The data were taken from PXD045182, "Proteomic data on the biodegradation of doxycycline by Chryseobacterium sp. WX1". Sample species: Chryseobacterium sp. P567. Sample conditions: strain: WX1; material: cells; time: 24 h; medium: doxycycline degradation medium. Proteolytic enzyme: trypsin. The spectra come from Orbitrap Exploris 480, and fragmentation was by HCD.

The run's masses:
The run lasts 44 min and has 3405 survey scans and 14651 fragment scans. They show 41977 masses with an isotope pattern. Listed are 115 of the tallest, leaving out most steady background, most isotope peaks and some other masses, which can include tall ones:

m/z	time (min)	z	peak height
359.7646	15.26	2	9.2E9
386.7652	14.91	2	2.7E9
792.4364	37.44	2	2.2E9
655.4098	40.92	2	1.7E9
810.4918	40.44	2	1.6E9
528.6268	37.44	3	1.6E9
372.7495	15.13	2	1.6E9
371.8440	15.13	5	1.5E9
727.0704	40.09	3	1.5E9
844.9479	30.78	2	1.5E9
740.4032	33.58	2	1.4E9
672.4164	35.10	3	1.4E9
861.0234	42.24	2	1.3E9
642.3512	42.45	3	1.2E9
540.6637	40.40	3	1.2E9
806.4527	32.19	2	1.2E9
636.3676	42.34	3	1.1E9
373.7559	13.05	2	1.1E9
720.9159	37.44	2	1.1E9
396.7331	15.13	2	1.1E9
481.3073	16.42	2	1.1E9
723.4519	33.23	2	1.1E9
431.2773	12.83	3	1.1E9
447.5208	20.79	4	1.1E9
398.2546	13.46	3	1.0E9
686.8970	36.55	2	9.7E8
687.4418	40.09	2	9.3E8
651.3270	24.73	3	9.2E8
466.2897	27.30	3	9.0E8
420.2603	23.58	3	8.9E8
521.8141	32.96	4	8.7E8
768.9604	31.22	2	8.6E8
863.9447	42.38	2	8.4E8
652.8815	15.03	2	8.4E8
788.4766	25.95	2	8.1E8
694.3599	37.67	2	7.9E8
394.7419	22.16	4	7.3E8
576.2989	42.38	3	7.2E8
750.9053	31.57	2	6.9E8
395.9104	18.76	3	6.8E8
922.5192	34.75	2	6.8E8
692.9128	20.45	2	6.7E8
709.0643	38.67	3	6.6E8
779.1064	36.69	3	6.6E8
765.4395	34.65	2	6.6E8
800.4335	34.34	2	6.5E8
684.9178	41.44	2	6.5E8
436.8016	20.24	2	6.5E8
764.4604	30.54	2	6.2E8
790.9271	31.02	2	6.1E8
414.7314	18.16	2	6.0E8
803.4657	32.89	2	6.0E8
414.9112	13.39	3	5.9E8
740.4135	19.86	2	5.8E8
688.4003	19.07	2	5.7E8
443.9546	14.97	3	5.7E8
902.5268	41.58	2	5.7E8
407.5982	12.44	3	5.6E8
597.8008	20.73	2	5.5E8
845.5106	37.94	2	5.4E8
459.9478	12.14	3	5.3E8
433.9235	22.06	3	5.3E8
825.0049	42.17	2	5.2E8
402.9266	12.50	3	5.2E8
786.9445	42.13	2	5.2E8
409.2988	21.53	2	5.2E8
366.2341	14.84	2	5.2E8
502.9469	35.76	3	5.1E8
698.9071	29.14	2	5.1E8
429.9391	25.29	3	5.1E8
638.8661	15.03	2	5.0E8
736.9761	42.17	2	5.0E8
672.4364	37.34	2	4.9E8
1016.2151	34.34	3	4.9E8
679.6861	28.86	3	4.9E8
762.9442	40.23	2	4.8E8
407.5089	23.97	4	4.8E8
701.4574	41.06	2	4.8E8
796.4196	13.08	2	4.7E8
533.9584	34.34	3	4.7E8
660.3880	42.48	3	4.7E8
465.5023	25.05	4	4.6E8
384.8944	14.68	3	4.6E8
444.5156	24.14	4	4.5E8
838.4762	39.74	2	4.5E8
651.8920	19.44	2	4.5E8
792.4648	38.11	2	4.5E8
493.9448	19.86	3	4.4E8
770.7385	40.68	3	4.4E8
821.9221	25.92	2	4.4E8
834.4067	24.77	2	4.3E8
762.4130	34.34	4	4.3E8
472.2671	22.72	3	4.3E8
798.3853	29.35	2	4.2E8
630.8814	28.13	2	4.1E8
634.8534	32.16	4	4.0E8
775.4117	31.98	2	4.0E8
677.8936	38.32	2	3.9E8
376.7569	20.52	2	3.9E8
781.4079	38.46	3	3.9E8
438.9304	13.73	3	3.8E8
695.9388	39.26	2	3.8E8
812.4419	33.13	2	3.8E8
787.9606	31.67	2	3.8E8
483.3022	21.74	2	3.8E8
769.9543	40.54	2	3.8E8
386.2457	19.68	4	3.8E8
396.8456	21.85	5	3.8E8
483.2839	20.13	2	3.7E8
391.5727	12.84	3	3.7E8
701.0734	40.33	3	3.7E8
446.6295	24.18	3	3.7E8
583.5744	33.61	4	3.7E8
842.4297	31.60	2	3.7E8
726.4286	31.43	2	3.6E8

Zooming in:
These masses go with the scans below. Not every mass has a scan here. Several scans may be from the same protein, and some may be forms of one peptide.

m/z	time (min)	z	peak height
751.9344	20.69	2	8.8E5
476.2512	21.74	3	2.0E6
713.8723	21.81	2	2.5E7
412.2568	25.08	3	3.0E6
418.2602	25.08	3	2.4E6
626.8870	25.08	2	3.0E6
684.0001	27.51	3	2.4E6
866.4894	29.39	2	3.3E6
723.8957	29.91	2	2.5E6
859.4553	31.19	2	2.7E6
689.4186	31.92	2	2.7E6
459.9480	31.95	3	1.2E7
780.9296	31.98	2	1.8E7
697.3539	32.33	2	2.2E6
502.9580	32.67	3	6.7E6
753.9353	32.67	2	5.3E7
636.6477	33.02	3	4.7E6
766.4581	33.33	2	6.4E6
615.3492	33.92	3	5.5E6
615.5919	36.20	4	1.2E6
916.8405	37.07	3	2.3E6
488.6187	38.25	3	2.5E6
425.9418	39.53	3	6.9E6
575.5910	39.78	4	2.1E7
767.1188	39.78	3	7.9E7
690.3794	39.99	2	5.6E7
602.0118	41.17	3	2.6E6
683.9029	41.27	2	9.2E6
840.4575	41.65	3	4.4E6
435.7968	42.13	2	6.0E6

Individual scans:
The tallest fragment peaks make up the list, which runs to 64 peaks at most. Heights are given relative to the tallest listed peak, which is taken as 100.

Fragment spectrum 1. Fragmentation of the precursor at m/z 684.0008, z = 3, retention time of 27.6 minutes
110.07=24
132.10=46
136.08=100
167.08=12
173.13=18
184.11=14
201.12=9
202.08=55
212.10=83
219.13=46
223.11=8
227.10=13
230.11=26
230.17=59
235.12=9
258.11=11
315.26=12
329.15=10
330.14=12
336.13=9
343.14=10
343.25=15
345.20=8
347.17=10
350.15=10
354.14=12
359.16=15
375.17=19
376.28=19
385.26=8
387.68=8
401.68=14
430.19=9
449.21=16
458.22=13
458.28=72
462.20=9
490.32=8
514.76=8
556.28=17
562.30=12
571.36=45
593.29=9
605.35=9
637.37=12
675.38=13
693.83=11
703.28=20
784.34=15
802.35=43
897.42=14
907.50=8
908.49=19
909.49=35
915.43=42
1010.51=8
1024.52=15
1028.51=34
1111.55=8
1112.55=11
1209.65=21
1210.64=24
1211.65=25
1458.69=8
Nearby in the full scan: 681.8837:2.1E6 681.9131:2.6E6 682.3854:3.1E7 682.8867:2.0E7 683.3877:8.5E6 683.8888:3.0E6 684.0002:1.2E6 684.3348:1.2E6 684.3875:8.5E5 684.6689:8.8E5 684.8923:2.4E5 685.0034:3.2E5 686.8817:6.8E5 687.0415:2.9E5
Likeliest peptide: ESHPHDVIITQEAPNYSL (firm)
What each peak is:
| m/z | ion |
|---|---|
| 136.08 | Imm-Y |
| 132.10 | y1 |
| 219.13 | y2 |
| 802.35 | b7 |
| 915.43 | b8 |
| 1028.51 | b9 |
| 110.07 | Imm-H |
| 703.28 | b6 |
| 375.17 | int(PNY) |
| 556.28 | b10-H2O^2 |
| 449.21 | b8-H2O^2 |
| 784.34 | b7-H2O |
| 359.16 | int(TQE) |
| 897.42 | b8-H2O |
| 401.68 | b7^2 |
| 675.38 | int(PHDVII) |
| 458.22 | b8^2 |
| 354.14 | b3 |
| 562.30 | int(PHDVI) |
| 693.83 | b12^2 |
| 1112.55 | b10-H2O+i |
| 350.15 | int(PHD) |
| 343.14 | b6-H2O^2 |
| 329.15 | int(QEA) |
| 462.20 | int(PNYS) |
| 336.13 | b3-H2O |
| 201.12 | y2-H2O |
| 593.29 | y5 |
| 430.19 | int(TQEA) |
| 1010.51 | b9-H2O |
| 1111.55 | b10-H2O |
| 514.76 | b9^2 |

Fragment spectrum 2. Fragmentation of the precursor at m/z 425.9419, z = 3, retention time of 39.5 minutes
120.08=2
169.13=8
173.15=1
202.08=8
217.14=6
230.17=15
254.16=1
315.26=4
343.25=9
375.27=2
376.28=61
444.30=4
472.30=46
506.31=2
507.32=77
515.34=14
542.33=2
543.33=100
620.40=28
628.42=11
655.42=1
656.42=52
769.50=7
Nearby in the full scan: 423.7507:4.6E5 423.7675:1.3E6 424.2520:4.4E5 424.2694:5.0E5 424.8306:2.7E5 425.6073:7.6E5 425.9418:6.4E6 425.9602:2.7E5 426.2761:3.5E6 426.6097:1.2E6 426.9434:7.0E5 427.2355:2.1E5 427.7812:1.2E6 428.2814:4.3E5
Likeliest peptide: (+229.16)-IEAILMK(+229.16) (tentative); alternatively (+229.16)-LEALLMK(+229.16) (tentative); alternatively (+229.16)-LEAILMK(+229.16) (speculative)
These differ only by I and L, which have the same mass.
What each peak is (best match):
| m/z | ion |
|---|---|
| 543.33 | b3 |
| 507.32 | y2 |
| 376.28 | y1 |
| 656.42 | b4 |
| 472.30 | b2 |
| 620.40 | y3 |
| 230.17 | whole tag |
| 515.34 | a3 |
| 628.42 | a4 |
| 343.25 | b1 |
| 769.50 | b5 |
| 315.26 | a1 |
| 444.30 | a2 |
| 254.16 | y2^2 |

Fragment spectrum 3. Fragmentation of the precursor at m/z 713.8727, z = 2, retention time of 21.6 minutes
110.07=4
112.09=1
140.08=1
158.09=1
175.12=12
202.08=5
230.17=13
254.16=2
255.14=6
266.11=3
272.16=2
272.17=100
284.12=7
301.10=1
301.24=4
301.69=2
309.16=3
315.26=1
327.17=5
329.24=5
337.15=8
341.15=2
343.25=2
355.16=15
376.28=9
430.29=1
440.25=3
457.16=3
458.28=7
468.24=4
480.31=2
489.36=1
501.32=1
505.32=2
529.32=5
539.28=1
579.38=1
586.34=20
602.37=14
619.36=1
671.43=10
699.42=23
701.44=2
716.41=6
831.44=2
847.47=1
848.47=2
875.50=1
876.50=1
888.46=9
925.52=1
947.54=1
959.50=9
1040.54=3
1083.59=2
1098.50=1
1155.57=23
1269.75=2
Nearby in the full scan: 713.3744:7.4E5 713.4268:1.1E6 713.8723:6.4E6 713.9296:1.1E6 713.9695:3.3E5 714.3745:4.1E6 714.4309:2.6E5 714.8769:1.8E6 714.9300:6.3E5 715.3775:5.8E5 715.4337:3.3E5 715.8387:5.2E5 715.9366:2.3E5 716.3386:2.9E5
Likeliest peptide: (+229.16)-VEAGIPEDDPR (firm)
What each peak is:
| m/z | ion |
|---|---|
| 272.17 | y2 |
| 699.42 | b5 |
| 1155.57 | b9 |
| 586.34 | b4 |
| 230.17 | whole tag |
| 175.12 | y1 |
| 671.43 | a5 |
| 458.28 | b2 |
| 255.14 | y2-NH3 |
| 329.24 | b1 |
| 529.32 | b3 |
| 301.24 | a1 |
| 1040.54 | b8 |
| 457.16 | int(PEDD) |
| 254.16 | y2-H2O |
| 430.29 | a2 |
| 925.52 | b7 |
| 158.09 | y1-NH3 |
| 1098.50 | y10 |
| 112.09 | Imm-R-NH3 |
| 501.32 | a3 |

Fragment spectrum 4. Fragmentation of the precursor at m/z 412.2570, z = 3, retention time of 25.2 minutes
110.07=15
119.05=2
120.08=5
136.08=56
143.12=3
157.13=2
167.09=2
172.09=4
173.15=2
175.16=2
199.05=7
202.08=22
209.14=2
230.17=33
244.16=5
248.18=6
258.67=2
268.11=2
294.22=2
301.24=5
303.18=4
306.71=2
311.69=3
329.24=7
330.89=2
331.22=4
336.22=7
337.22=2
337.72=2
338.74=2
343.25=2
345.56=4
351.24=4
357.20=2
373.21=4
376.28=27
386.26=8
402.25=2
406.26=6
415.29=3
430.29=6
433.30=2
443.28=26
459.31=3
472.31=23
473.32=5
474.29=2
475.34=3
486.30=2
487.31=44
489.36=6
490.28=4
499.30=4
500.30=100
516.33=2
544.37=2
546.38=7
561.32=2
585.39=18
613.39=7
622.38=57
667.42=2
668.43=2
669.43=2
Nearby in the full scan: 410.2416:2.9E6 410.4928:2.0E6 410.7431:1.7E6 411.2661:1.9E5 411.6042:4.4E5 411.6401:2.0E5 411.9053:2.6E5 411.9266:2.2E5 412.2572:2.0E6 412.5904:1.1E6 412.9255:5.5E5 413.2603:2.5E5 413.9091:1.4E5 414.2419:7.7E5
Likeliest peptide: (+229.16)-VGGGIYT(-18.01)K(+229.16) (good)
What each peak is:
| m/z | ion |
|---|---|
| 500.30 | b4 |
| 622.38 | y3 |
| 136.08 | Imm-Y |
| 230.17 | whole tag |
| 376.28 | y1 |
| 443.28 | b3 |
| 472.31 | a4 |
| 585.39 | a5 |
| 386.26 | b2 |
| 613.39 | b5 |
| 329.24 | b1 |
| 406.26 | p-H2O^3 |
| 301.24 | a1 |
| 303.18 | y3-NH3^2 |
| 415.29 | a3 |
| 311.69 | y3^2 |
| 459.31 | y2 |

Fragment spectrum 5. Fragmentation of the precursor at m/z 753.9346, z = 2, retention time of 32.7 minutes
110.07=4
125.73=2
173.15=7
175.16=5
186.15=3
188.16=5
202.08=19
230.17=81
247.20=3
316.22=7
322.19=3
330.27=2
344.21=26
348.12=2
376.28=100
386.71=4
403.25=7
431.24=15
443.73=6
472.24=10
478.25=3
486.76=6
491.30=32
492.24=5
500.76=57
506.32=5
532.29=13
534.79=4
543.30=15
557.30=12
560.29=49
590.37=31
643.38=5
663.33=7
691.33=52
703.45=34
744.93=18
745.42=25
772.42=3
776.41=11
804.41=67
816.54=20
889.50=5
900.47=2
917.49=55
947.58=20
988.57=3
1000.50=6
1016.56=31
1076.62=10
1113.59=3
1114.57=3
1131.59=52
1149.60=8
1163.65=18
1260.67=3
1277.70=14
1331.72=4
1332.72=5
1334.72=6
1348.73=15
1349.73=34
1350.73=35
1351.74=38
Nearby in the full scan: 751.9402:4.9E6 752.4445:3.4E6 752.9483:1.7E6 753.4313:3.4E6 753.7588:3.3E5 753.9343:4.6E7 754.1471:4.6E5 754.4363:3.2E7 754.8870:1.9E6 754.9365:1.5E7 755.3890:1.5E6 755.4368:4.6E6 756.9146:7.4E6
Likeliest peptide: (+229.16)-NSEMLLVDK(+229.16) (firm)
What each peak is:
| m/z | ion |
|---|---|
| 376.28 | y1 |
| 230.17 | whole tag |
| 804.41 | b5 |
| 917.49 | b6 |
| 691.33 | b4 |
| 1131.59 | b8 |
| 560.29 | b3 |
| 703.45 | y4 |
| 491.30 | y2 |
| 590.37 | y3 |
| 1016.56 | b7 |
| 344.21 | b1 |
| 745.42 | p-NH3^2 |
| 816.54 | y5 |
| 947.58 | y6 |
| 744.93 | p-H2O^2 |
| 1163.65 | y8 |
| 431.24 | b2 |
| 532.29 | a3 |
| 776.41 | a5 |
| 1076.62 | y7 |
| 316.22 | a1 |
| 403.25 | a2 |
| 663.33 | a4 |
| 889.50 | a6 |
| 1114.57 | b8-NH3 |
| 988.57 | a7 |
| 1113.59 | b8-H2O |
| 900.47 | b6-NH3 |
| 348.12 | int(SEM) |

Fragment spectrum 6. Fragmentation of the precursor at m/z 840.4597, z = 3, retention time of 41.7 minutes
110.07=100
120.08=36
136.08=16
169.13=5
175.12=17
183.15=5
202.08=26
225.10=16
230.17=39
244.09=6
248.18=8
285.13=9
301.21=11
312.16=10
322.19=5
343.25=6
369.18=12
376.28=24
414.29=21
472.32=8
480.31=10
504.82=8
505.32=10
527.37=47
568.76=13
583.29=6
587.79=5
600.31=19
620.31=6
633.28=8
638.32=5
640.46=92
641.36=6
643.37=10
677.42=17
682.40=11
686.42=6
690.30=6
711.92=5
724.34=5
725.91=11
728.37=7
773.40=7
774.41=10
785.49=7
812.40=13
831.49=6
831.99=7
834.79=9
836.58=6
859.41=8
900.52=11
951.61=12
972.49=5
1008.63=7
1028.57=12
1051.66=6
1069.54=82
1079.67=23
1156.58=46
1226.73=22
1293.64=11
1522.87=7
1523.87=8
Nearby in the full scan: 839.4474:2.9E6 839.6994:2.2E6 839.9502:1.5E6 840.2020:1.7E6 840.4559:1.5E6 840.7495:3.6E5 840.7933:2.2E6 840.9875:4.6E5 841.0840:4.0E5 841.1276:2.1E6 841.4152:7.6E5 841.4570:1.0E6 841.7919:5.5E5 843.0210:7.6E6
Likeliest peptide: (+229.16)-ALLLPVN(+0.98)GAFHSPLMQPAQER (firm)
What each peak is:
| m/z | ion |
|---|---|
| 110.07 | Imm-H |
| 640.46 | b4 |
| 1069.54 | y9 |
| 527.37 | b3 |
| 1156.58 | y10 |
| 230.17 | whole tag |
| 120.08 | Imm-F |
| 1079.67 | b9 |
| 1226.73 | b10 |
| 414.29 | b2 |
| 600.31 | y5 |
| 175.12 | y1 |
| 225.10 | int(HS) |
| 369.18 | int(PVN(+0.98)G) |
| 951.61 | b7 |
| 1293.64 | y11 |
| 301.21 | b1 |
| 682.40 | b11^2 |
| 725.91 | b12^2 |
| 312.16 | int(PVN(+0.98)) |
| 285.13 | int(FH) |
| 834.79 | p-NH3^3 |
| 859.41 | y7 |
| 1008.63 | b8 |
| 728.37 | y6 |
| 836.58 | b6 |
| 244.09 | int(N(+0.98)GA) |
| 583.29 | y5-NH3 |
| 638.32 | y11-H2O^2 |
| 972.49 | y8 |

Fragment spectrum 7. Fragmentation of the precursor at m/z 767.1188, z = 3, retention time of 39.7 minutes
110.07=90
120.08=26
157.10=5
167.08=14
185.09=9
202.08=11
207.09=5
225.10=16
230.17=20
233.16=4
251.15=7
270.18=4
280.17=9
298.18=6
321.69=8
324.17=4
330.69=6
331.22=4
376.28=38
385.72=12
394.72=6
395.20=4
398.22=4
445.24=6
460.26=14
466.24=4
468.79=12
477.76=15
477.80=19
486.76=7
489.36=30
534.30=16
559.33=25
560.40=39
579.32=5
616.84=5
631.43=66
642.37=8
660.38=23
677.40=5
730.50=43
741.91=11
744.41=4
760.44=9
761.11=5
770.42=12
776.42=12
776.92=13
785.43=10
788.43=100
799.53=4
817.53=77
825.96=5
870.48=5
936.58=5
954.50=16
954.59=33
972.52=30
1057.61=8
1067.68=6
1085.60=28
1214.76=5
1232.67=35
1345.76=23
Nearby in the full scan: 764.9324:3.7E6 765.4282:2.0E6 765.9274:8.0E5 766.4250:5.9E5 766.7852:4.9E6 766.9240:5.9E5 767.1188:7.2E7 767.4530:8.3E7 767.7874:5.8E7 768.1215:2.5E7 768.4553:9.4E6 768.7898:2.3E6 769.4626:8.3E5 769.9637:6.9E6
Likeliest peptide: (+229.16)-TEVTQPSIFIHSVAALK(+229.16) (firm)
What each peak is:
| m/z | ion |
|---|---|
| 788.43 | b5 |
| 110.07 | Imm-H |
| 817.53 | y6 |
| 631.43 | y4 |
| 730.50 | y5 |
| 560.40 | y3 |
| 376.28 | y1 |
| 1232.67 | b9 |
| 954.59 | y7 |
| 489.36 | y2 |
| 972.52 | b7 |
| 1085.60 | b8 |
| 120.08 | Imm-F |
| 559.33 | b3 |
| 1345.76 | b10 |
| 660.38 | b4 |
| 230.17 | whole tag |
| 477.80 | y7^2 |
| 954.50 | b7-H2O |
| 225.10 | int(HS) |
| 167.08 | int(PS-H2O) |
| 460.26 | b2 |
| 776.92 | b12-H2O^2+i |
| 468.79 | y7-H2O^2 |
| 776.42 | b12-H2O^2 |
| 770.42 | b5-H2O |
| 741.91 | b11^2 |
| 785.43 | b12^2 |
| 185.09 | int(PS) |
| 760.44 | a5 |
| 280.17 | int(PSI-H2O) |
| 1057.61 | a8 |
| 642.37 | b4-H2O |
| 251.15 | int(IH) |
| 445.24 | int(PSIF) |
| 298.18 | int(PSI) |
| 1067.68 | y8 |
| 157.10 | int(PS-CO) |
| 936.58 | y7-H2O |
| 825.96 | b13-H2O^2 |
| 207.09 | int(HS-H2O) |
| 870.48 | b14^2 |
| 761.11 | p-H2O^3 |
| 324.17 | int(HSV) |
| 398.22 | int(FIH) |
| 331.22 | b1 |
| 799.53 | y6-H2O |

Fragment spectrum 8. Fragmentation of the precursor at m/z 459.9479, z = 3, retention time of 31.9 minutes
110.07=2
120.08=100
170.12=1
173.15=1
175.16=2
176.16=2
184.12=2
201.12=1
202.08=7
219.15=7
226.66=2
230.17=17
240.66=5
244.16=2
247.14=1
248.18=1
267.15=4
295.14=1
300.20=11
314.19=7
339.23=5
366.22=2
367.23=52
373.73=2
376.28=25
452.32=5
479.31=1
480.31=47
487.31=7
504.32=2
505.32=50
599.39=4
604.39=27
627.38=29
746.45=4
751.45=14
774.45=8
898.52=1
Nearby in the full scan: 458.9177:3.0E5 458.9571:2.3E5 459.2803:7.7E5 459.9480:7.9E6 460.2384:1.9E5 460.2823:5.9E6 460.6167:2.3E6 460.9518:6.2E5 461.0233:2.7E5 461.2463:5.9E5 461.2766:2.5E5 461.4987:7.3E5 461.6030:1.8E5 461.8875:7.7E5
Likeliest peptide: (+229.16)-HIFFVEK(+229.16) (firm)
What each peak is:
| m/z | ion |
|---|---|
| 120.08 | Imm-F |
| 367.23 | b1 |
| 505.32 | y2 |
| 480.31 | b2 |
| 627.38 | b3 |
| 604.39 | y3 |
| 376.28 | y1 |
| 230.17 | whole tag |
| 751.45 | y4 |
| 774.45 | b4 |
| 314.19 | b3^2 |
| 219.15 | int(FV-CO) |
| 487.31 | y2-H2O |
| 339.23 | a1 |
| 240.66 | b2^2 |
| 452.32 | a2 |
| 267.15 | int(FF-CO) |
| 746.45 | a4 |
| 599.39 | a3 |
| 184.12 | b1^2 |
| 244.16 | y2-H2O^2 |
| 110.07 | Imm-H |
| 295.14 | int(FF) |
| 247.14 | int(FV) |
| 898.52 | y5 |

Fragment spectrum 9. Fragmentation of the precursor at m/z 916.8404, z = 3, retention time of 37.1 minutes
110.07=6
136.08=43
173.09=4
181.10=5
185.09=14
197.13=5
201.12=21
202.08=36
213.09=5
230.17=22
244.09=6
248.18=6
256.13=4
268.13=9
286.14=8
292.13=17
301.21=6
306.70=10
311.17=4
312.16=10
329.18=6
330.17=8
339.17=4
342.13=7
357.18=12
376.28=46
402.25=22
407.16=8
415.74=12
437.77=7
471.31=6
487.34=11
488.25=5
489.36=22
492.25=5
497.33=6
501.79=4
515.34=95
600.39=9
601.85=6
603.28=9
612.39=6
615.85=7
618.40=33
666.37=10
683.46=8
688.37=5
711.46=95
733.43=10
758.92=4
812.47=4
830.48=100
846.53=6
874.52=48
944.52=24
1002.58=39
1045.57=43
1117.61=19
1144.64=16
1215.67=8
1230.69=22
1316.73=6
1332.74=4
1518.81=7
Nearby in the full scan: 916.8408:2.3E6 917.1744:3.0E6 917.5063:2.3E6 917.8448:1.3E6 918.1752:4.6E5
Likeliest peptide: (+229.16)-ATIPVYQNITTTAVTNPDEIK(+229.16) picked at isotope +1 (good)
What each peak is:
| m/z | ion |
|---|---|
| 830.48 | y5 |
| 515.34 | b3 |
| 711.46 | b5 |
| 874.52 | b6 |
| 376.28 | y1 |
| 136.08 | Imm-Y |
| 1045.57 | y7 |
| 1002.58 | b7 |
| 618.40 | y3 |
| 944.52 | y6 |
| 402.25 | b2 |
| 489.36 | y2 |
| 230.17 | whole tag |
| 201.12 | int(VT) |
| 292.13 | int(YQ) |
| 1144.64 | y8 |
| 185.09 | int(PD-CO) |
| 415.74 | y5^2 |
| 487.34 | a3 |
| 733.43 | y4 |
| 600.39 | y3-H2O |
| 683.46 | a5 |
| 1215.67 | y9 |
| 342.13 | int(PDE) |
| 1518.81 | y12 |
| 301.21 | b1 |
| 497.33 | b3-H2O |
| 329.18 | int(NIT) |
| 1316.73 | y10 |
| 612.39 | b4 |
| 197.13 | int(PV) |
| 213.09 | int(PD) |
| 488.25 | int(PVYQ) |
| 812.47 | y5-H2O |
| 311.17 | int(NIT-H2O) |
| 173.09 | int(TA) |

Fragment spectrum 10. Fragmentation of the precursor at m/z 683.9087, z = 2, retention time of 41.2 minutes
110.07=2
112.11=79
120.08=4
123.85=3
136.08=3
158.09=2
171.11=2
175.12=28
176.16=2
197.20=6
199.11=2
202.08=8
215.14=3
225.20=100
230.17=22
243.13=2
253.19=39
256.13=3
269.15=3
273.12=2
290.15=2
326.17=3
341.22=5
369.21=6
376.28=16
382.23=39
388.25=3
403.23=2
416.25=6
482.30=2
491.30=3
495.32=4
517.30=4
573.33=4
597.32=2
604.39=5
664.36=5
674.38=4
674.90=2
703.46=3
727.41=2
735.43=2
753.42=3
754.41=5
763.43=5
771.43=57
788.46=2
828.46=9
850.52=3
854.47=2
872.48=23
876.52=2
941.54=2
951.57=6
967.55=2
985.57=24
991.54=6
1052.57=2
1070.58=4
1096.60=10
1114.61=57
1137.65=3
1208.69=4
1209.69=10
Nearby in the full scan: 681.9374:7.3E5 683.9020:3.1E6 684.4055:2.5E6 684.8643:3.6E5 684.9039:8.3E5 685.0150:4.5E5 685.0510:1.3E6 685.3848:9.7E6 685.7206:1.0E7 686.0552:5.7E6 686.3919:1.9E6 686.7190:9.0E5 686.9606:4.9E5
Likeliest peptide: (+229.16)-WTFVLDK(+229.16) (good)
What each peak is:
| m/z | ion |
|---|---|
| 230.17 | whole tag |
| 376.28 | y1 |
| 991.54 | b6 |
| 951.57 | y6 |
| 416.25 | b1 |
| 664.36 | b3 |
| 763.43 | b4 |
| 604.39 | y3 |
| 120.08 | Imm-F |
| 517.30 | b2 |
| 850.52 | y5 |
| 491.30 | y2 |
| 703.46 | y4 |
| 388.25 | a1 |
| 876.52 | b5 |
| 674.90 | p-H2O^2 |
| 735.43 | a4 |

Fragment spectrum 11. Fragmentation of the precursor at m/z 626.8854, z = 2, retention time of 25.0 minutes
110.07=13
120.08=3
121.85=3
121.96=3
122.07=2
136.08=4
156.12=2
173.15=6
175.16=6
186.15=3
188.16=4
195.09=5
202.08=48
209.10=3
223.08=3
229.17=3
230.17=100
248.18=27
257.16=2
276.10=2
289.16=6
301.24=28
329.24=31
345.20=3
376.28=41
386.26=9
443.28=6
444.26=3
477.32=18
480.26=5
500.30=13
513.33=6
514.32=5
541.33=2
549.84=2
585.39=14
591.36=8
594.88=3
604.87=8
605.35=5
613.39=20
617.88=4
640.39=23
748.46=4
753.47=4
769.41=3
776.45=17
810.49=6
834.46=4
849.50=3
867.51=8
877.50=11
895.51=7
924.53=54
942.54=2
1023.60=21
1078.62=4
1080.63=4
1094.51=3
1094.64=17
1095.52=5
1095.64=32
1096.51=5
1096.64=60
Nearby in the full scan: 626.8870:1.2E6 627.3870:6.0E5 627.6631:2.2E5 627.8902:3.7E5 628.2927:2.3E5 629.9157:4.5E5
Compared with scan 4, the neutral mass is about 18.01 Da heavier. Shared peaks include that scan's b1, b2, b3, b4, b5 and y1. Moved by the same mass: scan 4's y2 to 477.32, y3 to 640.39.
Likeliest peptide: (+229.16)-VGGGIYTK(+229.16) (firm)
What each peak is:
| m/z | ion |
|---|---|
| 230.17 | whole tag |
| 924.53 | y7 |
| 376.28 | y1 |
| 329.24 | b1 |
| 301.24 | a1 |
| 640.39 | y3 |
| 613.39 | b5 |
| 477.32 | y2 |
| 776.45 | b6 |
| 585.39 | a5 |
| 500.30 | b4 |
| 877.50 | b7 |
| 386.26 | b2 |
| 867.51 | y6 |
| 443.28 | b3 |
| 810.49 | y5 |
| 748.46 | a6 |
| 617.88 | p-H2O^2 |
| 136.08 | Imm-Y |
| 753.47 | y4 |
| 849.50 | y6-H2O |

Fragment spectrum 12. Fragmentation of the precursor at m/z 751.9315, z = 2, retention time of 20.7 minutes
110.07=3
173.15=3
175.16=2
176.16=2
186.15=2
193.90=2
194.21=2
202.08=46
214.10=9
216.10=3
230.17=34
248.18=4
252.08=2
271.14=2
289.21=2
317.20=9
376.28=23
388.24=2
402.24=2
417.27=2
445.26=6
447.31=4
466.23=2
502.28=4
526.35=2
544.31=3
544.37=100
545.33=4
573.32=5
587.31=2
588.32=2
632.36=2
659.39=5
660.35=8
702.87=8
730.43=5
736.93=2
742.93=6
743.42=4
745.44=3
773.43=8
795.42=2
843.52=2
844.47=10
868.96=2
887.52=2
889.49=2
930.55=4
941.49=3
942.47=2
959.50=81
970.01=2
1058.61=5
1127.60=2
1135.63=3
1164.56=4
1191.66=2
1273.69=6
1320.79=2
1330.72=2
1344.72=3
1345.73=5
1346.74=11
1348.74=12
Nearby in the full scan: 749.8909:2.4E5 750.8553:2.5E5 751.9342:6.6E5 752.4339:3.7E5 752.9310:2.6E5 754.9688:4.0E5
Likeliest peptide: (+229.16)-SQGASLADPAK(+229.16) (firm)
What each peak is:
| m/z | ion |
|---|---|
| 544.37 | y3 |
| 959.50 | b8 |
| 230.17 | whole tag |
| 376.28 | y1 |
| 844.47 | b7 |
| 317.20 | b1 |
| 660.35 | b5 |
| 773.43 | b6 |
| 445.26 | b2 |
| 742.93 | p-H2O^2 |
| 659.39 | y4 |
| 730.43 | y5 |
| 573.32 | b4 |
| 1058.61 | y9 |
| 743.42 | p-NH3^2 |
| 930.55 | y7 |
| 447.31 | y2 |
| 545.33 | a4 |
| 502.28 | b3 |
| 745.44 | a6 |
| 216.10 | int(GAS) |
| 941.49 | b8-H2O |
| 1127.60 | b10 |
| 289.21 | a1 |
| 942.47 | b8-NH3 |
| 843.52 | y6 |
| 417.27 | a2 |
| 526.35 | y3-H2O |
| 632.36 | a5 |

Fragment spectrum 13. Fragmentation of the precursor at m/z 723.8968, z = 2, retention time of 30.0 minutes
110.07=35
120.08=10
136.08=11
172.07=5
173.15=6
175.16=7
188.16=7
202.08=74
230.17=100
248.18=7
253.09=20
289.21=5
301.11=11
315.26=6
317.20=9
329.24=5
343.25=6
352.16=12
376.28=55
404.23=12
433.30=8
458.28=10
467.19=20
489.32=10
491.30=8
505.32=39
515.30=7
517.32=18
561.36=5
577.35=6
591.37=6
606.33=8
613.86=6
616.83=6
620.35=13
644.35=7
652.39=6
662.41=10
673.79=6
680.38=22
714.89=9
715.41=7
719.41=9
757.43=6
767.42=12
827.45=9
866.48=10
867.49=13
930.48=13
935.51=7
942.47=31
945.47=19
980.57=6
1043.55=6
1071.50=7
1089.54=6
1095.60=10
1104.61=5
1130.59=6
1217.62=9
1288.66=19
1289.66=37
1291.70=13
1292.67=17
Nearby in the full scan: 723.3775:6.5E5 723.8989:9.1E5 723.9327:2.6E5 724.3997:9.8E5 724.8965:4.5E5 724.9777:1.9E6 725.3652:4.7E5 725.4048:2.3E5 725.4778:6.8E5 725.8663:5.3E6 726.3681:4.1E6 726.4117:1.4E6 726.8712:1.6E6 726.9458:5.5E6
Likeliest peptide: (+229.16)-SSLYFN(+0.98)EK(+229.16) (firm)
What each peak is:
| m/z | ion |
|---|---|
| 230.17 | whole tag |
| 376.28 | y1 |
| 505.32 | y2 |
| 942.47 | b6 |
| 680.38 | b4 |
| 517.32 | b3 |
| 620.35 | y3 |
| 930.48 | y5 |
| 767.42 | y4 |
| 404.23 | b2 |
| 136.08 | Imm-Y |
| 489.32 | a3 |
| 120.08 | Imm-F |
| 317.20 | b1 |
| 714.89 | p-H2O^2 |
| 827.45 | b5 |
| 652.39 | a4 |
| 1043.55 | y6 |
| 1130.59 | y7 |
| 289.21 | a1 |

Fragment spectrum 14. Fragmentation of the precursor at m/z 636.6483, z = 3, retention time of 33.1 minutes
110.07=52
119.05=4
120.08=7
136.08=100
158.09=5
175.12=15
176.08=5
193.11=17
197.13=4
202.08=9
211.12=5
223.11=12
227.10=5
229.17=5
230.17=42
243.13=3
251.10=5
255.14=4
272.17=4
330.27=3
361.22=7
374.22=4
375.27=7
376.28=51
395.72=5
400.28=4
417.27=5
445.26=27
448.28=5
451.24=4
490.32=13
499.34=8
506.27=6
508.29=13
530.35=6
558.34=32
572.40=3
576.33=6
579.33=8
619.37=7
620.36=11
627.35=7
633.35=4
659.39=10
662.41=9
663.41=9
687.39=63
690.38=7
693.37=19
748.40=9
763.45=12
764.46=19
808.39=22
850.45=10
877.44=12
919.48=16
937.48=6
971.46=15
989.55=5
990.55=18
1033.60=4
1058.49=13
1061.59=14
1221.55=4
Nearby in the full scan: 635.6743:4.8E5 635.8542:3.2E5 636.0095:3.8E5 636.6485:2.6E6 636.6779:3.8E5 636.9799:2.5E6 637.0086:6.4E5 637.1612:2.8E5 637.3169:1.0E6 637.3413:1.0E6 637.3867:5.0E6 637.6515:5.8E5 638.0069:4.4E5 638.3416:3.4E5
Likeliest peptide: (+229.16)-SGALEYSYDNAFSVR (firm)
What each peak is:
| m/z | ion |
|---|---|
| 136.08 | Imm-Y |
| 687.39 | b5 |
| 230.17 | whole tag |
| 558.34 | b4 |
| 445.26 | b3 |
| 808.39 | y7 |
| 693.37 | y6 |
| 919.48 | b7-H2O |
| 971.46 | y8 |
| 175.12 | y1 |
| 1058.49 | y9 |
| 508.29 | y4 |
| 223.11 | int(YS-CO) |
| 850.45 | b6 |
| 659.39 | a5 |
| 579.33 | y5 |
| 361.22 | y3 |
| 120.08 | Imm-F |
| 937.48 | b7 |
| 530.35 | a4 |
| 251.10 | int(YS) |
| 158.09 | y1-NH3 |
| 417.27 | a3 |
| 1221.55 | y10 |
| 374.22 | b2 |
| 243.13 | int(LE) |

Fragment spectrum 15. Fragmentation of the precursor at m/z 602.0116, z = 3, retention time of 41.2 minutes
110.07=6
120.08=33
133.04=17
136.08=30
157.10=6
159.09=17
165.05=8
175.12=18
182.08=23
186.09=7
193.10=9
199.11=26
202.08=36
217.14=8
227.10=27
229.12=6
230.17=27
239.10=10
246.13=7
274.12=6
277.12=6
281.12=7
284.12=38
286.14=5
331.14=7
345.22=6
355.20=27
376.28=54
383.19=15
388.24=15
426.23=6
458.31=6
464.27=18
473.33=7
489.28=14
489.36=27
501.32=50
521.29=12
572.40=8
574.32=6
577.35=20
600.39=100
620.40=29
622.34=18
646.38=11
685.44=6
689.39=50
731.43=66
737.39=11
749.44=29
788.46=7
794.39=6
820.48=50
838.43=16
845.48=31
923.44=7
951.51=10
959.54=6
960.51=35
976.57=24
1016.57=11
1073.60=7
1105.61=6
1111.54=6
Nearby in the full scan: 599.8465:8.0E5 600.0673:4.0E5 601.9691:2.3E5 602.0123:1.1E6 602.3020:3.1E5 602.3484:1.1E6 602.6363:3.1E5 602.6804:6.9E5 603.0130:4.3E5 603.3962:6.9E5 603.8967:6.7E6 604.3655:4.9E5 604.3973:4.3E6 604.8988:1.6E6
Likeliest peptide: (+229.16)-SALVMIDGVSLNSIR (firm)
What each peak is:
| m/z | ion |
|---|---|
| 600.39 | b4 |
| 731.43 | b5 |
| 501.32 | b3 |
| 689.39 | y6 |
| 960.51 | y9 |
| 845.48 | y8 |
| 230.17 | whole tag |
| 175.12 | y1 |
| 388.24 | b2 |
| 489.28 | y4 |
| 1016.57 | b8 |
| 572.40 | a4 |
| 473.33 | a3 |
| 1073.60 | y10 |
| 788.46 | y7 |
| 959.54 | b7 |
| 286.14 | int(IDG) |

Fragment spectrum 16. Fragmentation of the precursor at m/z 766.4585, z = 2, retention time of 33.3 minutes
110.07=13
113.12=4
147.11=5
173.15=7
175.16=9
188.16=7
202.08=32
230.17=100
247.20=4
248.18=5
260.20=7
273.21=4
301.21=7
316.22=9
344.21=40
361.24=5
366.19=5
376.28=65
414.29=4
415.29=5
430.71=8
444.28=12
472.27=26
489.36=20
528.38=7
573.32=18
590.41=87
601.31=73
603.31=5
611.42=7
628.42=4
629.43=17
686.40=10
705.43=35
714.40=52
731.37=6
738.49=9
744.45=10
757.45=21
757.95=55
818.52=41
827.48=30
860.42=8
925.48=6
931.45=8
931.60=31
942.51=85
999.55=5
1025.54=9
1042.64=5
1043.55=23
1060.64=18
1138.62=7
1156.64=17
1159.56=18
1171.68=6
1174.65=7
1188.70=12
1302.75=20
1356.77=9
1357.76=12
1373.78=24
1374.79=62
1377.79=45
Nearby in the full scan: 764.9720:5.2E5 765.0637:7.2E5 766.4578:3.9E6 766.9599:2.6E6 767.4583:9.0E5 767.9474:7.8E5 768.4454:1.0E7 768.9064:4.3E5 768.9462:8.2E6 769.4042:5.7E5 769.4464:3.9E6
Likeliest peptide: (+229.16)-NQEILDTLK(+229.16) (firm)
What each peak is:
| m/z | ion |
|---|---|
| 230.17 | whole tag |
| 590.41 | y3 |
| 942.51 | b6 |
| 601.31 | b3 |
| 376.28 | y1 |
| 757.95 | p-NH3^2 |
| 714.40 | b4 |
| 818.52 | y5 |
| 344.21 | b1 |
| 705.43 | y4 |
| 931.60 | y6 |
| 827.48 | b5 |
| 472.27 | b2 |
| 1043.55 | b7 |
| 757.45 | p-H2O^2 |
| 489.36 | y2 |
| 1060.64 | y7 |
| 573.32 | a3 |
| 1156.64 | b8 |
| 444.28 | a2 |
| 1188.70 | y8 |
| 686.40 | a4 |
| 316.22 | a1 |
| 1025.54 | b7-H2O |
| 1138.62 | b8-H2O |
| 925.48 | b6-NH3 |
| 1171.68 | y8-NH3 |
| 1042.64 | y7-H2O |

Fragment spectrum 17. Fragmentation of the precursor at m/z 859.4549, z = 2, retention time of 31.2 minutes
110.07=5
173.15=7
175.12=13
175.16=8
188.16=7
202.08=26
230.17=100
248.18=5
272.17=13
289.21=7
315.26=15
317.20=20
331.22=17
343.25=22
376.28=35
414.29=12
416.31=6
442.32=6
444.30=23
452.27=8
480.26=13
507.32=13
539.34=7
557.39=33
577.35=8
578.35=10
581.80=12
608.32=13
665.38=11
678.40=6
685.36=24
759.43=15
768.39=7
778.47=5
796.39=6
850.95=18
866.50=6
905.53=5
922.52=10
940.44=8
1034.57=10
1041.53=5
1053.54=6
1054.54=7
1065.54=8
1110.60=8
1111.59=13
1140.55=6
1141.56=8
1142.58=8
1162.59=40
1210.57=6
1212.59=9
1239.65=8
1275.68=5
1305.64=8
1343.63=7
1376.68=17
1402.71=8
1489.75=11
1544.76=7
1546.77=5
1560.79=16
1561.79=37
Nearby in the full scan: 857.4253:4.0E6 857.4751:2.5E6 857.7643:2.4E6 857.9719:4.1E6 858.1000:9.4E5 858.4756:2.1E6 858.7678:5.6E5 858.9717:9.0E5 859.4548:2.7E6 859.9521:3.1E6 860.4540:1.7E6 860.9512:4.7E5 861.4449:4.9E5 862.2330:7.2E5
Likeliest peptide: (+229.16)-SYQGMGSLSAMK(+229.16) (firm)
What each peak is:
| m/z | ion |
|---|---|
| 230.17 | whole tag |
| 376.28 | y1 |
| 317.20 | b1 |
| 480.26 | b2 |
| 507.32 | y2 |
| 608.32 | b3 |
| 665.38 | y4 |
| 922.52 | y7 |
| 578.35 | y3 |
| 452.27 | a2 |
| 1141.56 | b9+i |
| 940.44 | b7 |
| 289.21 | a1 |
| 768.39 | a5 |
| 796.39 | b5 |
| 1140.55 | b9 |
| 778.47 | y5 |
Looks chimeric with: (+229.16)-TILPPDENYAK(+229.16), charge 2, m/z 859.99; its peaks: b2 444.30, b3 557.39, y7 1065.54, y8 1162.59, y9 1275.68

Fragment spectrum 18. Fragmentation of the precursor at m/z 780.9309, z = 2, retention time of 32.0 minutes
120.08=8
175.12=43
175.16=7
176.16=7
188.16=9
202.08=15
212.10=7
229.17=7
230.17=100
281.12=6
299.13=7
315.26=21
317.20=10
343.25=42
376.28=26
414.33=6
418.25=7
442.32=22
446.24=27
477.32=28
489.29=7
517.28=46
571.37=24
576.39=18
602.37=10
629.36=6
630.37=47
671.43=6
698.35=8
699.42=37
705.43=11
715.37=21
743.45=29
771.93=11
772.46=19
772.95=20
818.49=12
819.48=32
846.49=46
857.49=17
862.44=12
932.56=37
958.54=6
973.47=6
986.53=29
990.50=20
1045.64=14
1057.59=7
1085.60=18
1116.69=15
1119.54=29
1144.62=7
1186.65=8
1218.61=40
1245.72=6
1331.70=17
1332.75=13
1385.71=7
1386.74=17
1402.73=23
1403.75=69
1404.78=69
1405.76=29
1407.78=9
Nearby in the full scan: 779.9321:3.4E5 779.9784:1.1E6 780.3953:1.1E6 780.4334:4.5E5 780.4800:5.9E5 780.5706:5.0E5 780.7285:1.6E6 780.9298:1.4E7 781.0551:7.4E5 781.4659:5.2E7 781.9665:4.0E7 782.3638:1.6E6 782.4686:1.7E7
Likeliest peptide: (+229.16)-LVEQFPNSIER (firm)
What each peak is:
| m/z | ion |
|---|---|
| 230.17 | whole tag |
| 846.49 | b5 |
| 175.12 | y1 |
| 343.25 | b1 |
| 1218.61 | y10 |
| 699.42 | b4 |
| 1119.54 | y9 |
| 571.37 | b3 |
| 442.32 | b2 |
| 715.37 | y6 |
| 315.26 | a1 |
| 990.50 | y8 |
| 1386.74 | b10 |
| 818.49 | a5 |
| 862.44 | y7 |
| 771.93 | p-H2O^2 |
| 698.35 | y6-NH3 |
| 120.08 | Imm-F |
| 1144.62 | b8 |
| 1057.59 | b7 |
| 299.13 | int(PNS) |
| 414.33 | a2 |
| 281.12 | int(PNS-H2O) |
| 671.43 | a4 |
| 973.47 | y8-NH3 |
Looks chimeric with: (+229.16)-SEAILNEVTK(+229.16), charge 2, m/z 781.47; its peaks: y1 376.28, b2 446.24, y2 477.32, b3 517.28, y3 576.39, b4 630.37, y4 705.43, b5 743.45, y5 819.48, b6 857.49, y6 932.56, b7 986.53, y7 1045.64, b8 1085.60, y8 1116.69, b9 1186.65, y9 1245.72

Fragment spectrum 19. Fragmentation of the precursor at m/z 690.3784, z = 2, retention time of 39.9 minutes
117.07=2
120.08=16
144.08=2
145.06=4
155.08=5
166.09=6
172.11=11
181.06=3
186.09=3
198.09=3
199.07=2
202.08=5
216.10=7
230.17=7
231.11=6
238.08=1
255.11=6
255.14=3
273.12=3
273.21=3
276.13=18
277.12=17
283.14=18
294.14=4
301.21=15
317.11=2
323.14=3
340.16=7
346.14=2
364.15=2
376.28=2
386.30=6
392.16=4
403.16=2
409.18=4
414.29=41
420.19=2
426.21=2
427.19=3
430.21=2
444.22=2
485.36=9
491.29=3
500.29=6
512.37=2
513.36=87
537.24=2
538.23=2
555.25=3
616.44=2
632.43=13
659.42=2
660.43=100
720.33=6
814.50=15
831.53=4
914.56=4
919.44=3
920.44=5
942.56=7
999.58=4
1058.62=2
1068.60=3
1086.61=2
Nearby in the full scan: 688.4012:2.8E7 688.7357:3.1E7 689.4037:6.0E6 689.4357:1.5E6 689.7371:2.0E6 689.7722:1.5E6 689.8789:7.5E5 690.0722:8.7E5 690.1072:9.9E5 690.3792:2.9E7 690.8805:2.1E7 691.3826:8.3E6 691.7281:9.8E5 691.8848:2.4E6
Likeliest peptide: (+229.16)-ALVFPGQGSQF (firm)
What each peak is:
| m/z | ion |
|---|---|
| 660.43 | b4 |
| 513.36 | b3 |
| 414.29 | b2 |
| 276.13 | y2-H2O |
| 283.14 | int(PGQ) |
| 277.12 | y2-NH3 |
| 120.08 | Imm-F |
| 814.50 | b6 |
| 301.21 | b1 |
| 632.43 | a4 |
| 485.36 | a3 |
| 942.56 | b7 |
| 230.17 | whole tag |
| 340.16 | int(PGQG) |
| 216.10 | int(SQ) |
| 166.09 | y1 |
| 386.30 | a2 |
| 720.33 | y7 |
| 255.11 | int(QGS-H2O) |
| 155.08 | int(PG) |
| 294.14 | y2 |
| 145.06 | int(GS) |
| 999.58 | b8 |
| 914.56 | a7 |
| 186.09 | int(GQ) |
| 1068.60 | b9-H2O |
| 198.09 | int(SQ-H2O) |
| 555.25 | int(PGQGSQ) |
| 273.12 | int(QGS) |
| 273.21 | a1 |
| 427.19 | int(PGQGS) |
| 1086.61 | b9 |
| 364.15 | y3-NH3 |
| 117.07 | int(GS-CO) |
| 1058.62 | a9 |
| 420.19 | y4-H2O |
| 430.21 | int(FPGQ) |

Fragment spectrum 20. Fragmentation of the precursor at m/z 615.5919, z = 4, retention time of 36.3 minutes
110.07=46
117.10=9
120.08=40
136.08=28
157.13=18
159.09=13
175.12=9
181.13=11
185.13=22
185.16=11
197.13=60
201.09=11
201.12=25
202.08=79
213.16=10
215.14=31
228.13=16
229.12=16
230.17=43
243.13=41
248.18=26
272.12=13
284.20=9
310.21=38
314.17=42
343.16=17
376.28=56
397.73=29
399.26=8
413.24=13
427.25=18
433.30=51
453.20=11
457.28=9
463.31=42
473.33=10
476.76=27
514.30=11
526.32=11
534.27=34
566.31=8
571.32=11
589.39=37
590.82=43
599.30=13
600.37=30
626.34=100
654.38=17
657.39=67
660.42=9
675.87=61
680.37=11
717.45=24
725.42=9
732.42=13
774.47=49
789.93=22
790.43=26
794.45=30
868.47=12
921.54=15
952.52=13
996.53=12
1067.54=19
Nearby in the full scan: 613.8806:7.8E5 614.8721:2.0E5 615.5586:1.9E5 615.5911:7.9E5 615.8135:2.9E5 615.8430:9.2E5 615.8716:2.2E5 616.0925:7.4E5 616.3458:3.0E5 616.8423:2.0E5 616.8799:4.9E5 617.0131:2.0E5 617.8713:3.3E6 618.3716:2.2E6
Likeliest peptide: IEALVQAGVDIVAIDSAHGHSK(+229.16) (firm)
What each peak is:
| m/z | ion |
|---|---|
| 626.34 | y10^2 |
| 657.39 | y4 |
| 675.87 | y11^2 |
| 376.28 | y1 |
| 110.07 | Imm-H |
| 230.17 | whole tag |
| 590.82 | y9^2 |
| 314.17 | b3 |
| 463.31 | y2 |
| 243.13 | b2 |
| 534.27 | y8^2 |
| 215.14 | a2 |
| 794.45 | y5 |
| 600.37 | y3 |
| 397.73 | y5^2 |
| 476.76 | y7^2 |
| 790.43 | y13^2+i |
| 201.12 | int(DI-CO) |
| 185.13 | int(AL) |
| 789.93 | y13^2 |
| 1067.54 | y8 |
| 157.13 | int(AL-CO) |
| 427.25 | b4 |
| 343.16 | int(AGVD) |
| 654.38 | b6 |
| 228.13 | int(VQ) |
| 229.12 | int(DI) |
| 952.52 | y7 |
| 732.42 | y12^2 |
| 413.24 | int(EALV) |
| 272.12 | int(GVD) |
| 996.53 | b10 |
| 201.09 | int(EA) |
| 526.32 | b5 |
| 185.16 | int(LV-CO) |
| 213.16 | int(LV) |
| 284.20 | int(ALV) |
| 725.42 | b7 |
| 399.26 | a4 |

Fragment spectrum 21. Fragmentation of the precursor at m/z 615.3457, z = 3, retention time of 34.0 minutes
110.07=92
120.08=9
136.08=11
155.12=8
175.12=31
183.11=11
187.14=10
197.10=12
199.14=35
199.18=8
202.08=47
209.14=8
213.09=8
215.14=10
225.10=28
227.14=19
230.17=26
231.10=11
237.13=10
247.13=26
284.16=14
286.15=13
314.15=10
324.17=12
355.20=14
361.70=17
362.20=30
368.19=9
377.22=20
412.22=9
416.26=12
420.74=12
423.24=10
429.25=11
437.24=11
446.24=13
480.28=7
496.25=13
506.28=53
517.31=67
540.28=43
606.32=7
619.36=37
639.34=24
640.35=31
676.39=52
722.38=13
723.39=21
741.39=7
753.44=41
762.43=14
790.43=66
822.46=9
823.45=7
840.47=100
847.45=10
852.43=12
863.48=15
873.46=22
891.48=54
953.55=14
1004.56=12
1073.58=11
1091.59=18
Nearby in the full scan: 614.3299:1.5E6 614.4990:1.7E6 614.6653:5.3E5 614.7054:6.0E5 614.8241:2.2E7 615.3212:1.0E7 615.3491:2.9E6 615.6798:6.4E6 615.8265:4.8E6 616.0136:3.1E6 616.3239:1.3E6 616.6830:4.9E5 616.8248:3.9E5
Likeliest peptide: (+229.16)-FEIGNTISHVTLQR (firm)
What each peak is:
| m/z | ion |
|---|---|
| 840.47 | y7 |
| 110.07 | Imm-H |
| 517.31 | y4 |
| 790.43 | b5 |
| 891.48 | b6 |
| 506.28 | b2 |
| 676.39 | b4 |
| 753.44 | y6 |
| 619.36 | b3 |
| 175.12 | y1 |
| 225.10 | int(SH) |
| 230.17 | whole tag |
| 873.46 | b6-H2O |
| 377.22 | y6^2 |
| 1091.59 | b8 |
| 863.48 | a6 |
| 762.43 | a5 |
| 953.55 | y8 |
| 286.15 | y2-NH3 |
| 197.10 | int(SH-CO) |
| 420.74 | y7^2 |
| 416.26 | y3 |
| 324.17 | int(SHV) |
| 1004.56 | b7 |
| 1073.58 | b8-H2O |
| 215.14 | int(TI) |
| 237.13 | int(HV) |
| 187.14 | int(TI-CO) |
| 120.08 | Imm-F |
| 822.46 | y7-H2O |
| 209.14 | int(HV-CO) |
| 823.45 | y7-NH3 |

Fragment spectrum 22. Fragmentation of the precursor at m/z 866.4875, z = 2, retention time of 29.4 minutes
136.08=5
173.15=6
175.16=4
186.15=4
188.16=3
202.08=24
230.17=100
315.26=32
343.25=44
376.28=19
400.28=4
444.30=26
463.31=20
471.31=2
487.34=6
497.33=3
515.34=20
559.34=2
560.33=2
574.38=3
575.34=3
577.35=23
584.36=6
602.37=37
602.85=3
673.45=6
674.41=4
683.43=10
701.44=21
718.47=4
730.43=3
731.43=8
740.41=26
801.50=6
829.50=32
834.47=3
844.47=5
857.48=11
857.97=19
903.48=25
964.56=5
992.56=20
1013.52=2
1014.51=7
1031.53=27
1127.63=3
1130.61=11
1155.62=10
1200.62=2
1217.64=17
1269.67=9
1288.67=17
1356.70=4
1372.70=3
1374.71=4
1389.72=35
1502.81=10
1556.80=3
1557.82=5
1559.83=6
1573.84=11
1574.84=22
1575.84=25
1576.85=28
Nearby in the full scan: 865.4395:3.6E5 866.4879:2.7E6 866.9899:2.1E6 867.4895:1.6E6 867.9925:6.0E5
Likeliest peptide: (+229.16)-ITASVQYYNSK(+229.16) (firm)
What each peak is:
| m/z | ion |
|---|---|
| 230.17 | whole tag |
| 343.25 | b1 |
| 602.37 | b4 |
| 1389.72 | y10 |
| 315.26 | a1 |
| 829.50 | b6 |
| 1031.53 | y6 |
| 740.41 | y4 |
| 444.30 | b2 |
| 903.48 | y5 |
| 577.35 | y3 |
| 701.44 | b5 |
| 463.31 | y2 |
| 992.56 | b7 |
| 515.34 | b3 |
| 376.28 | y1 |
| 857.97 | p-NH3^2 |
| 1288.67 | y9 |
| 1217.64 | y8 |
| 1130.61 | y7 |
| 857.48 | p-H2O^2 |
| 1155.62 | b8 |
| 683.43 | b5-H2O |
| 1269.67 | b9 |
| 1014.51 | y6-NH3 |
| 487.34 | a3 |
| 584.36 | b4-H2O |
| 801.50 | a6 |
| 673.45 | a5 |
| 136.08 | Imm-Y |
| 964.56 | a7 |
| 1356.70 | b10 |
| 1372.70 | y10-NH3 |
| 497.33 | b3-H2O |
| 1127.63 | a8 |
| 574.38 | a4 |
| 559.34 | y3-H2O |
| 1013.52 | y6-H2O |
| 560.33 | y3-NH3 |
| 1200.62 | y8-NH3 |

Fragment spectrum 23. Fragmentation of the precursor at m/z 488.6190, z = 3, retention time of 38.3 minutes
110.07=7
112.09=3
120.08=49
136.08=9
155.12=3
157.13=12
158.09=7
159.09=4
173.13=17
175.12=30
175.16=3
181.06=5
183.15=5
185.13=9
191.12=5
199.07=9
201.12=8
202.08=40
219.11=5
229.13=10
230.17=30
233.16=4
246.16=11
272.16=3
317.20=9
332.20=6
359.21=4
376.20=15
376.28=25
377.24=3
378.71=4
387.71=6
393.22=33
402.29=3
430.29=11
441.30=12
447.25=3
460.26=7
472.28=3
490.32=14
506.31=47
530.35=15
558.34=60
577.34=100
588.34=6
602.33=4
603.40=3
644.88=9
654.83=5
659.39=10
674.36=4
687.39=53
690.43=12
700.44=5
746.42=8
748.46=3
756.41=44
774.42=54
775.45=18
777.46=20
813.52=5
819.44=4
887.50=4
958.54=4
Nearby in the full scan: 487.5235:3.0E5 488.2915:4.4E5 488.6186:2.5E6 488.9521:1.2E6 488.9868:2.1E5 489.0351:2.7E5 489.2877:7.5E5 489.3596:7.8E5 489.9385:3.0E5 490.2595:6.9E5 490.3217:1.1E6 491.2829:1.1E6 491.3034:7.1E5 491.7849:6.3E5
Likeliest peptide: (+229.16)-SLGAESIALFAR (firm)
What each peak is:
| m/z | ion |
|---|---|
| 577.34 | y5 |
| 558.34 | b4 |
| 774.42 | b6 |
| 687.39 | b5 |
| 120.08 | Imm-F |
| 506.31 | y4 |
| 756.41 | b6-H2O |
| 393.22 | y3 |
| 230.17 | whole tag |
| 175.12 | y1 |
| 777.46 | y7 |
| 173.13 | int(SI-CO) |
| 530.35 | a4 |
| 376.20 | y3-NH3 |
| 157.13 | int(IA-CO) |
| 690.43 | y6 |
| 246.16 | y2 |
| 430.29 | b2 |
| 229.13 | y2-NH3 |
| 659.39 | a5 |
| 185.13 | int(IA) |
| 317.20 | b1 |
| 746.42 | a6 |
| 201.12 | int(SI) |
| 158.09 | y1-NH3 |
| 332.20 | int(ALF) |
| 191.12 | int(FA-CO) |
| 219.11 | int(FA) |
| 958.54 | b8 |
| 887.50 | b7 |
| 112.09 | Imm-R-NH3 |
| 402.29 | a2 |
| 272.16 | int(SIA) |

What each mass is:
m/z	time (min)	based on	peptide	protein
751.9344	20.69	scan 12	(+229.16)-SQGASLADPAK(+229.16)	TonB-dependent receptor (A0A411DM63)
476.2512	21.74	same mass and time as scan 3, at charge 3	(+229.16)-VEAGIPEDDPR	hppA
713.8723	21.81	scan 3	(+229.16)-VEAGIPEDDPR	hppA
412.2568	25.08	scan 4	(+229.16)-VGGGIYT(-18.01)K(+229.16)	hppA
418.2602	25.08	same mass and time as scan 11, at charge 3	(+229.16)-VGGGIYTK(+229.16)	hppA
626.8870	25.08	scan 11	(+229.16)-VGGGIYTK(+229.16)	hppA
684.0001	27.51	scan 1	ESHPHDVIITQEAPNYSL	guaB
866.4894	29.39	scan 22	(+229.16)-ITASVQYYNSK(+229.16)	TonB-dependent receptor (A0A411DM63)
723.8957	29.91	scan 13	(+229.16)-SSLYFN(+0.98)EK(+229.16)	Crp/Fnr family transcriptional regulator (A0A1Z3W091)
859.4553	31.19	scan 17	(+229.16)-SYQGMGSLSAMK(+229.16)	guaB
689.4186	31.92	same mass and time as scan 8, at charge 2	(+229.16)-HIFFVEK(+229.16)	Crp/Fnr family transcriptional regulator (A0A1Z3W091)
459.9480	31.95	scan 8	(+229.16)-HIFFVEK(+229.16)	Crp/Fnr family transcriptional regulator (A0A1Z3W091)
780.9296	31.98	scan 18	(+229.16)-LVEQFPNSIER	Crp/Fnr family transcriptional regulator (A0A1Z3W091)
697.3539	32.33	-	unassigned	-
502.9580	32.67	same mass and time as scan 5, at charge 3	(+229.16)-NSEMLLVDK(+229.16)	DUF3298 domain-containing protein (A0AAD0Z076)
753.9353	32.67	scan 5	(+229.16)-NSEMLLVDK(+229.16)	DUF3298 domain-containing protein (A0AAD0Z076)
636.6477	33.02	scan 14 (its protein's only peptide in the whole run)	(+229.16)-SGALEYSYDNAFSVR	porV (rests on one peptide)
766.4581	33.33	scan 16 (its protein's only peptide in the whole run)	(+229.16)-NQEILDTLK(+229.16)	Uncharacterized protein (A0A411DKK0) (rests on one peptide)
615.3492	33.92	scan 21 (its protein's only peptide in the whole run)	(+229.16)-FEIGNTISHVTLQR	Uncharacterized protein (A0AAD0YYY4) (rests on one peptide)
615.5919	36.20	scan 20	IEALVQAGVDIVAIDSAHGHSK(+229.16)	guaB
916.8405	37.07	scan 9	(+229.16)-ATIPVYQNITTTAVTNPDEIK(+229.16) picked at isotope +1	-
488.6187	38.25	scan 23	(+229.16)-SLGAESIALFAR	hppA
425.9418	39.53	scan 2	(+229.16)-IEAILMK(+229.16) (I or L uncertain)	DUF3298 domain-containing protein (A0AAD0Z076)
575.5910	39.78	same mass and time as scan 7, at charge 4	(+229.16)-TEVTQPSIFIHSVAALK(+229.16)	fabD
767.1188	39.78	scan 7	(+229.16)-TEVTQPSIFIHSVAALK(+229.16)	fabD
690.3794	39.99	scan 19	(+229.16)-ALVFPGQGSQF	fabD
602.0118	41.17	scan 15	(+229.16)-SALVMIDGVSLNSIR	TonB-dependent receptor (A0A411DM63)
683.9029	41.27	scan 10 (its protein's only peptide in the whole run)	(+229.16)-WTFVLDK(+229.16)	DUF3078 domain-containing protein (A0AAD0Z1H8) (rests on one peptide)
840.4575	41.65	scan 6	(+229.16)-ALLLPVN(+0.98)GAFHSPLMQPAQER	fabD
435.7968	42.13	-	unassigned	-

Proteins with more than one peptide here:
- Scans 1, 17 and 20: 3 peptides of Inosine-5'-monophosphate dehydrogenase (guaB, A0A411DHV2, Chryseobacterium indologenes). These scans cover residues 236-257, 386-397 and 469-486 of its 486 residues.
- Scans 2 and 5: 2 peptides of DUF3298 domain-containing protein (EG352_22510, A0AAD0Z076, Chryseobacterium indologenes). These scans cover residues 187-193 and 211-219 of its 274 residues.
- Scans 3, 4, 11 and 23: 3 peptides of Putative K(+)-stimulated pyrophosphate-energized sodium pump (hppA, A0AAD0YQT3, Chryseobacterium indologenes). These scans cover residues 178-197 and 209-219 of its 911 residues.
- Scans 6, 7 and 19: 3 peptides of Malonyl CoA-acyl carrier protein transacylase (fabD, A0A411DR06, Chryseobacterium indologenes). These scans cover residues 3-13, 57-73 and 184-204 of its 291 residues.
- Scans 8, 13 and 18: 3 peptides of Crp/Fnr family transcriptional regulator (EG352_02905, A0A1Z3W091, Chryseobacterium indologenes). These scans cover residues 46-52, 82-89 and 113-123 of its 198 residues.
- Scans 12, 15 and 22: 3 peptides of TonB-dependent receptor (EU348_09340, A0A411DM63, Chryseobacterium indologenes). These scans cover residues 98-112, 246-256 and 500-510 of its 736 residues.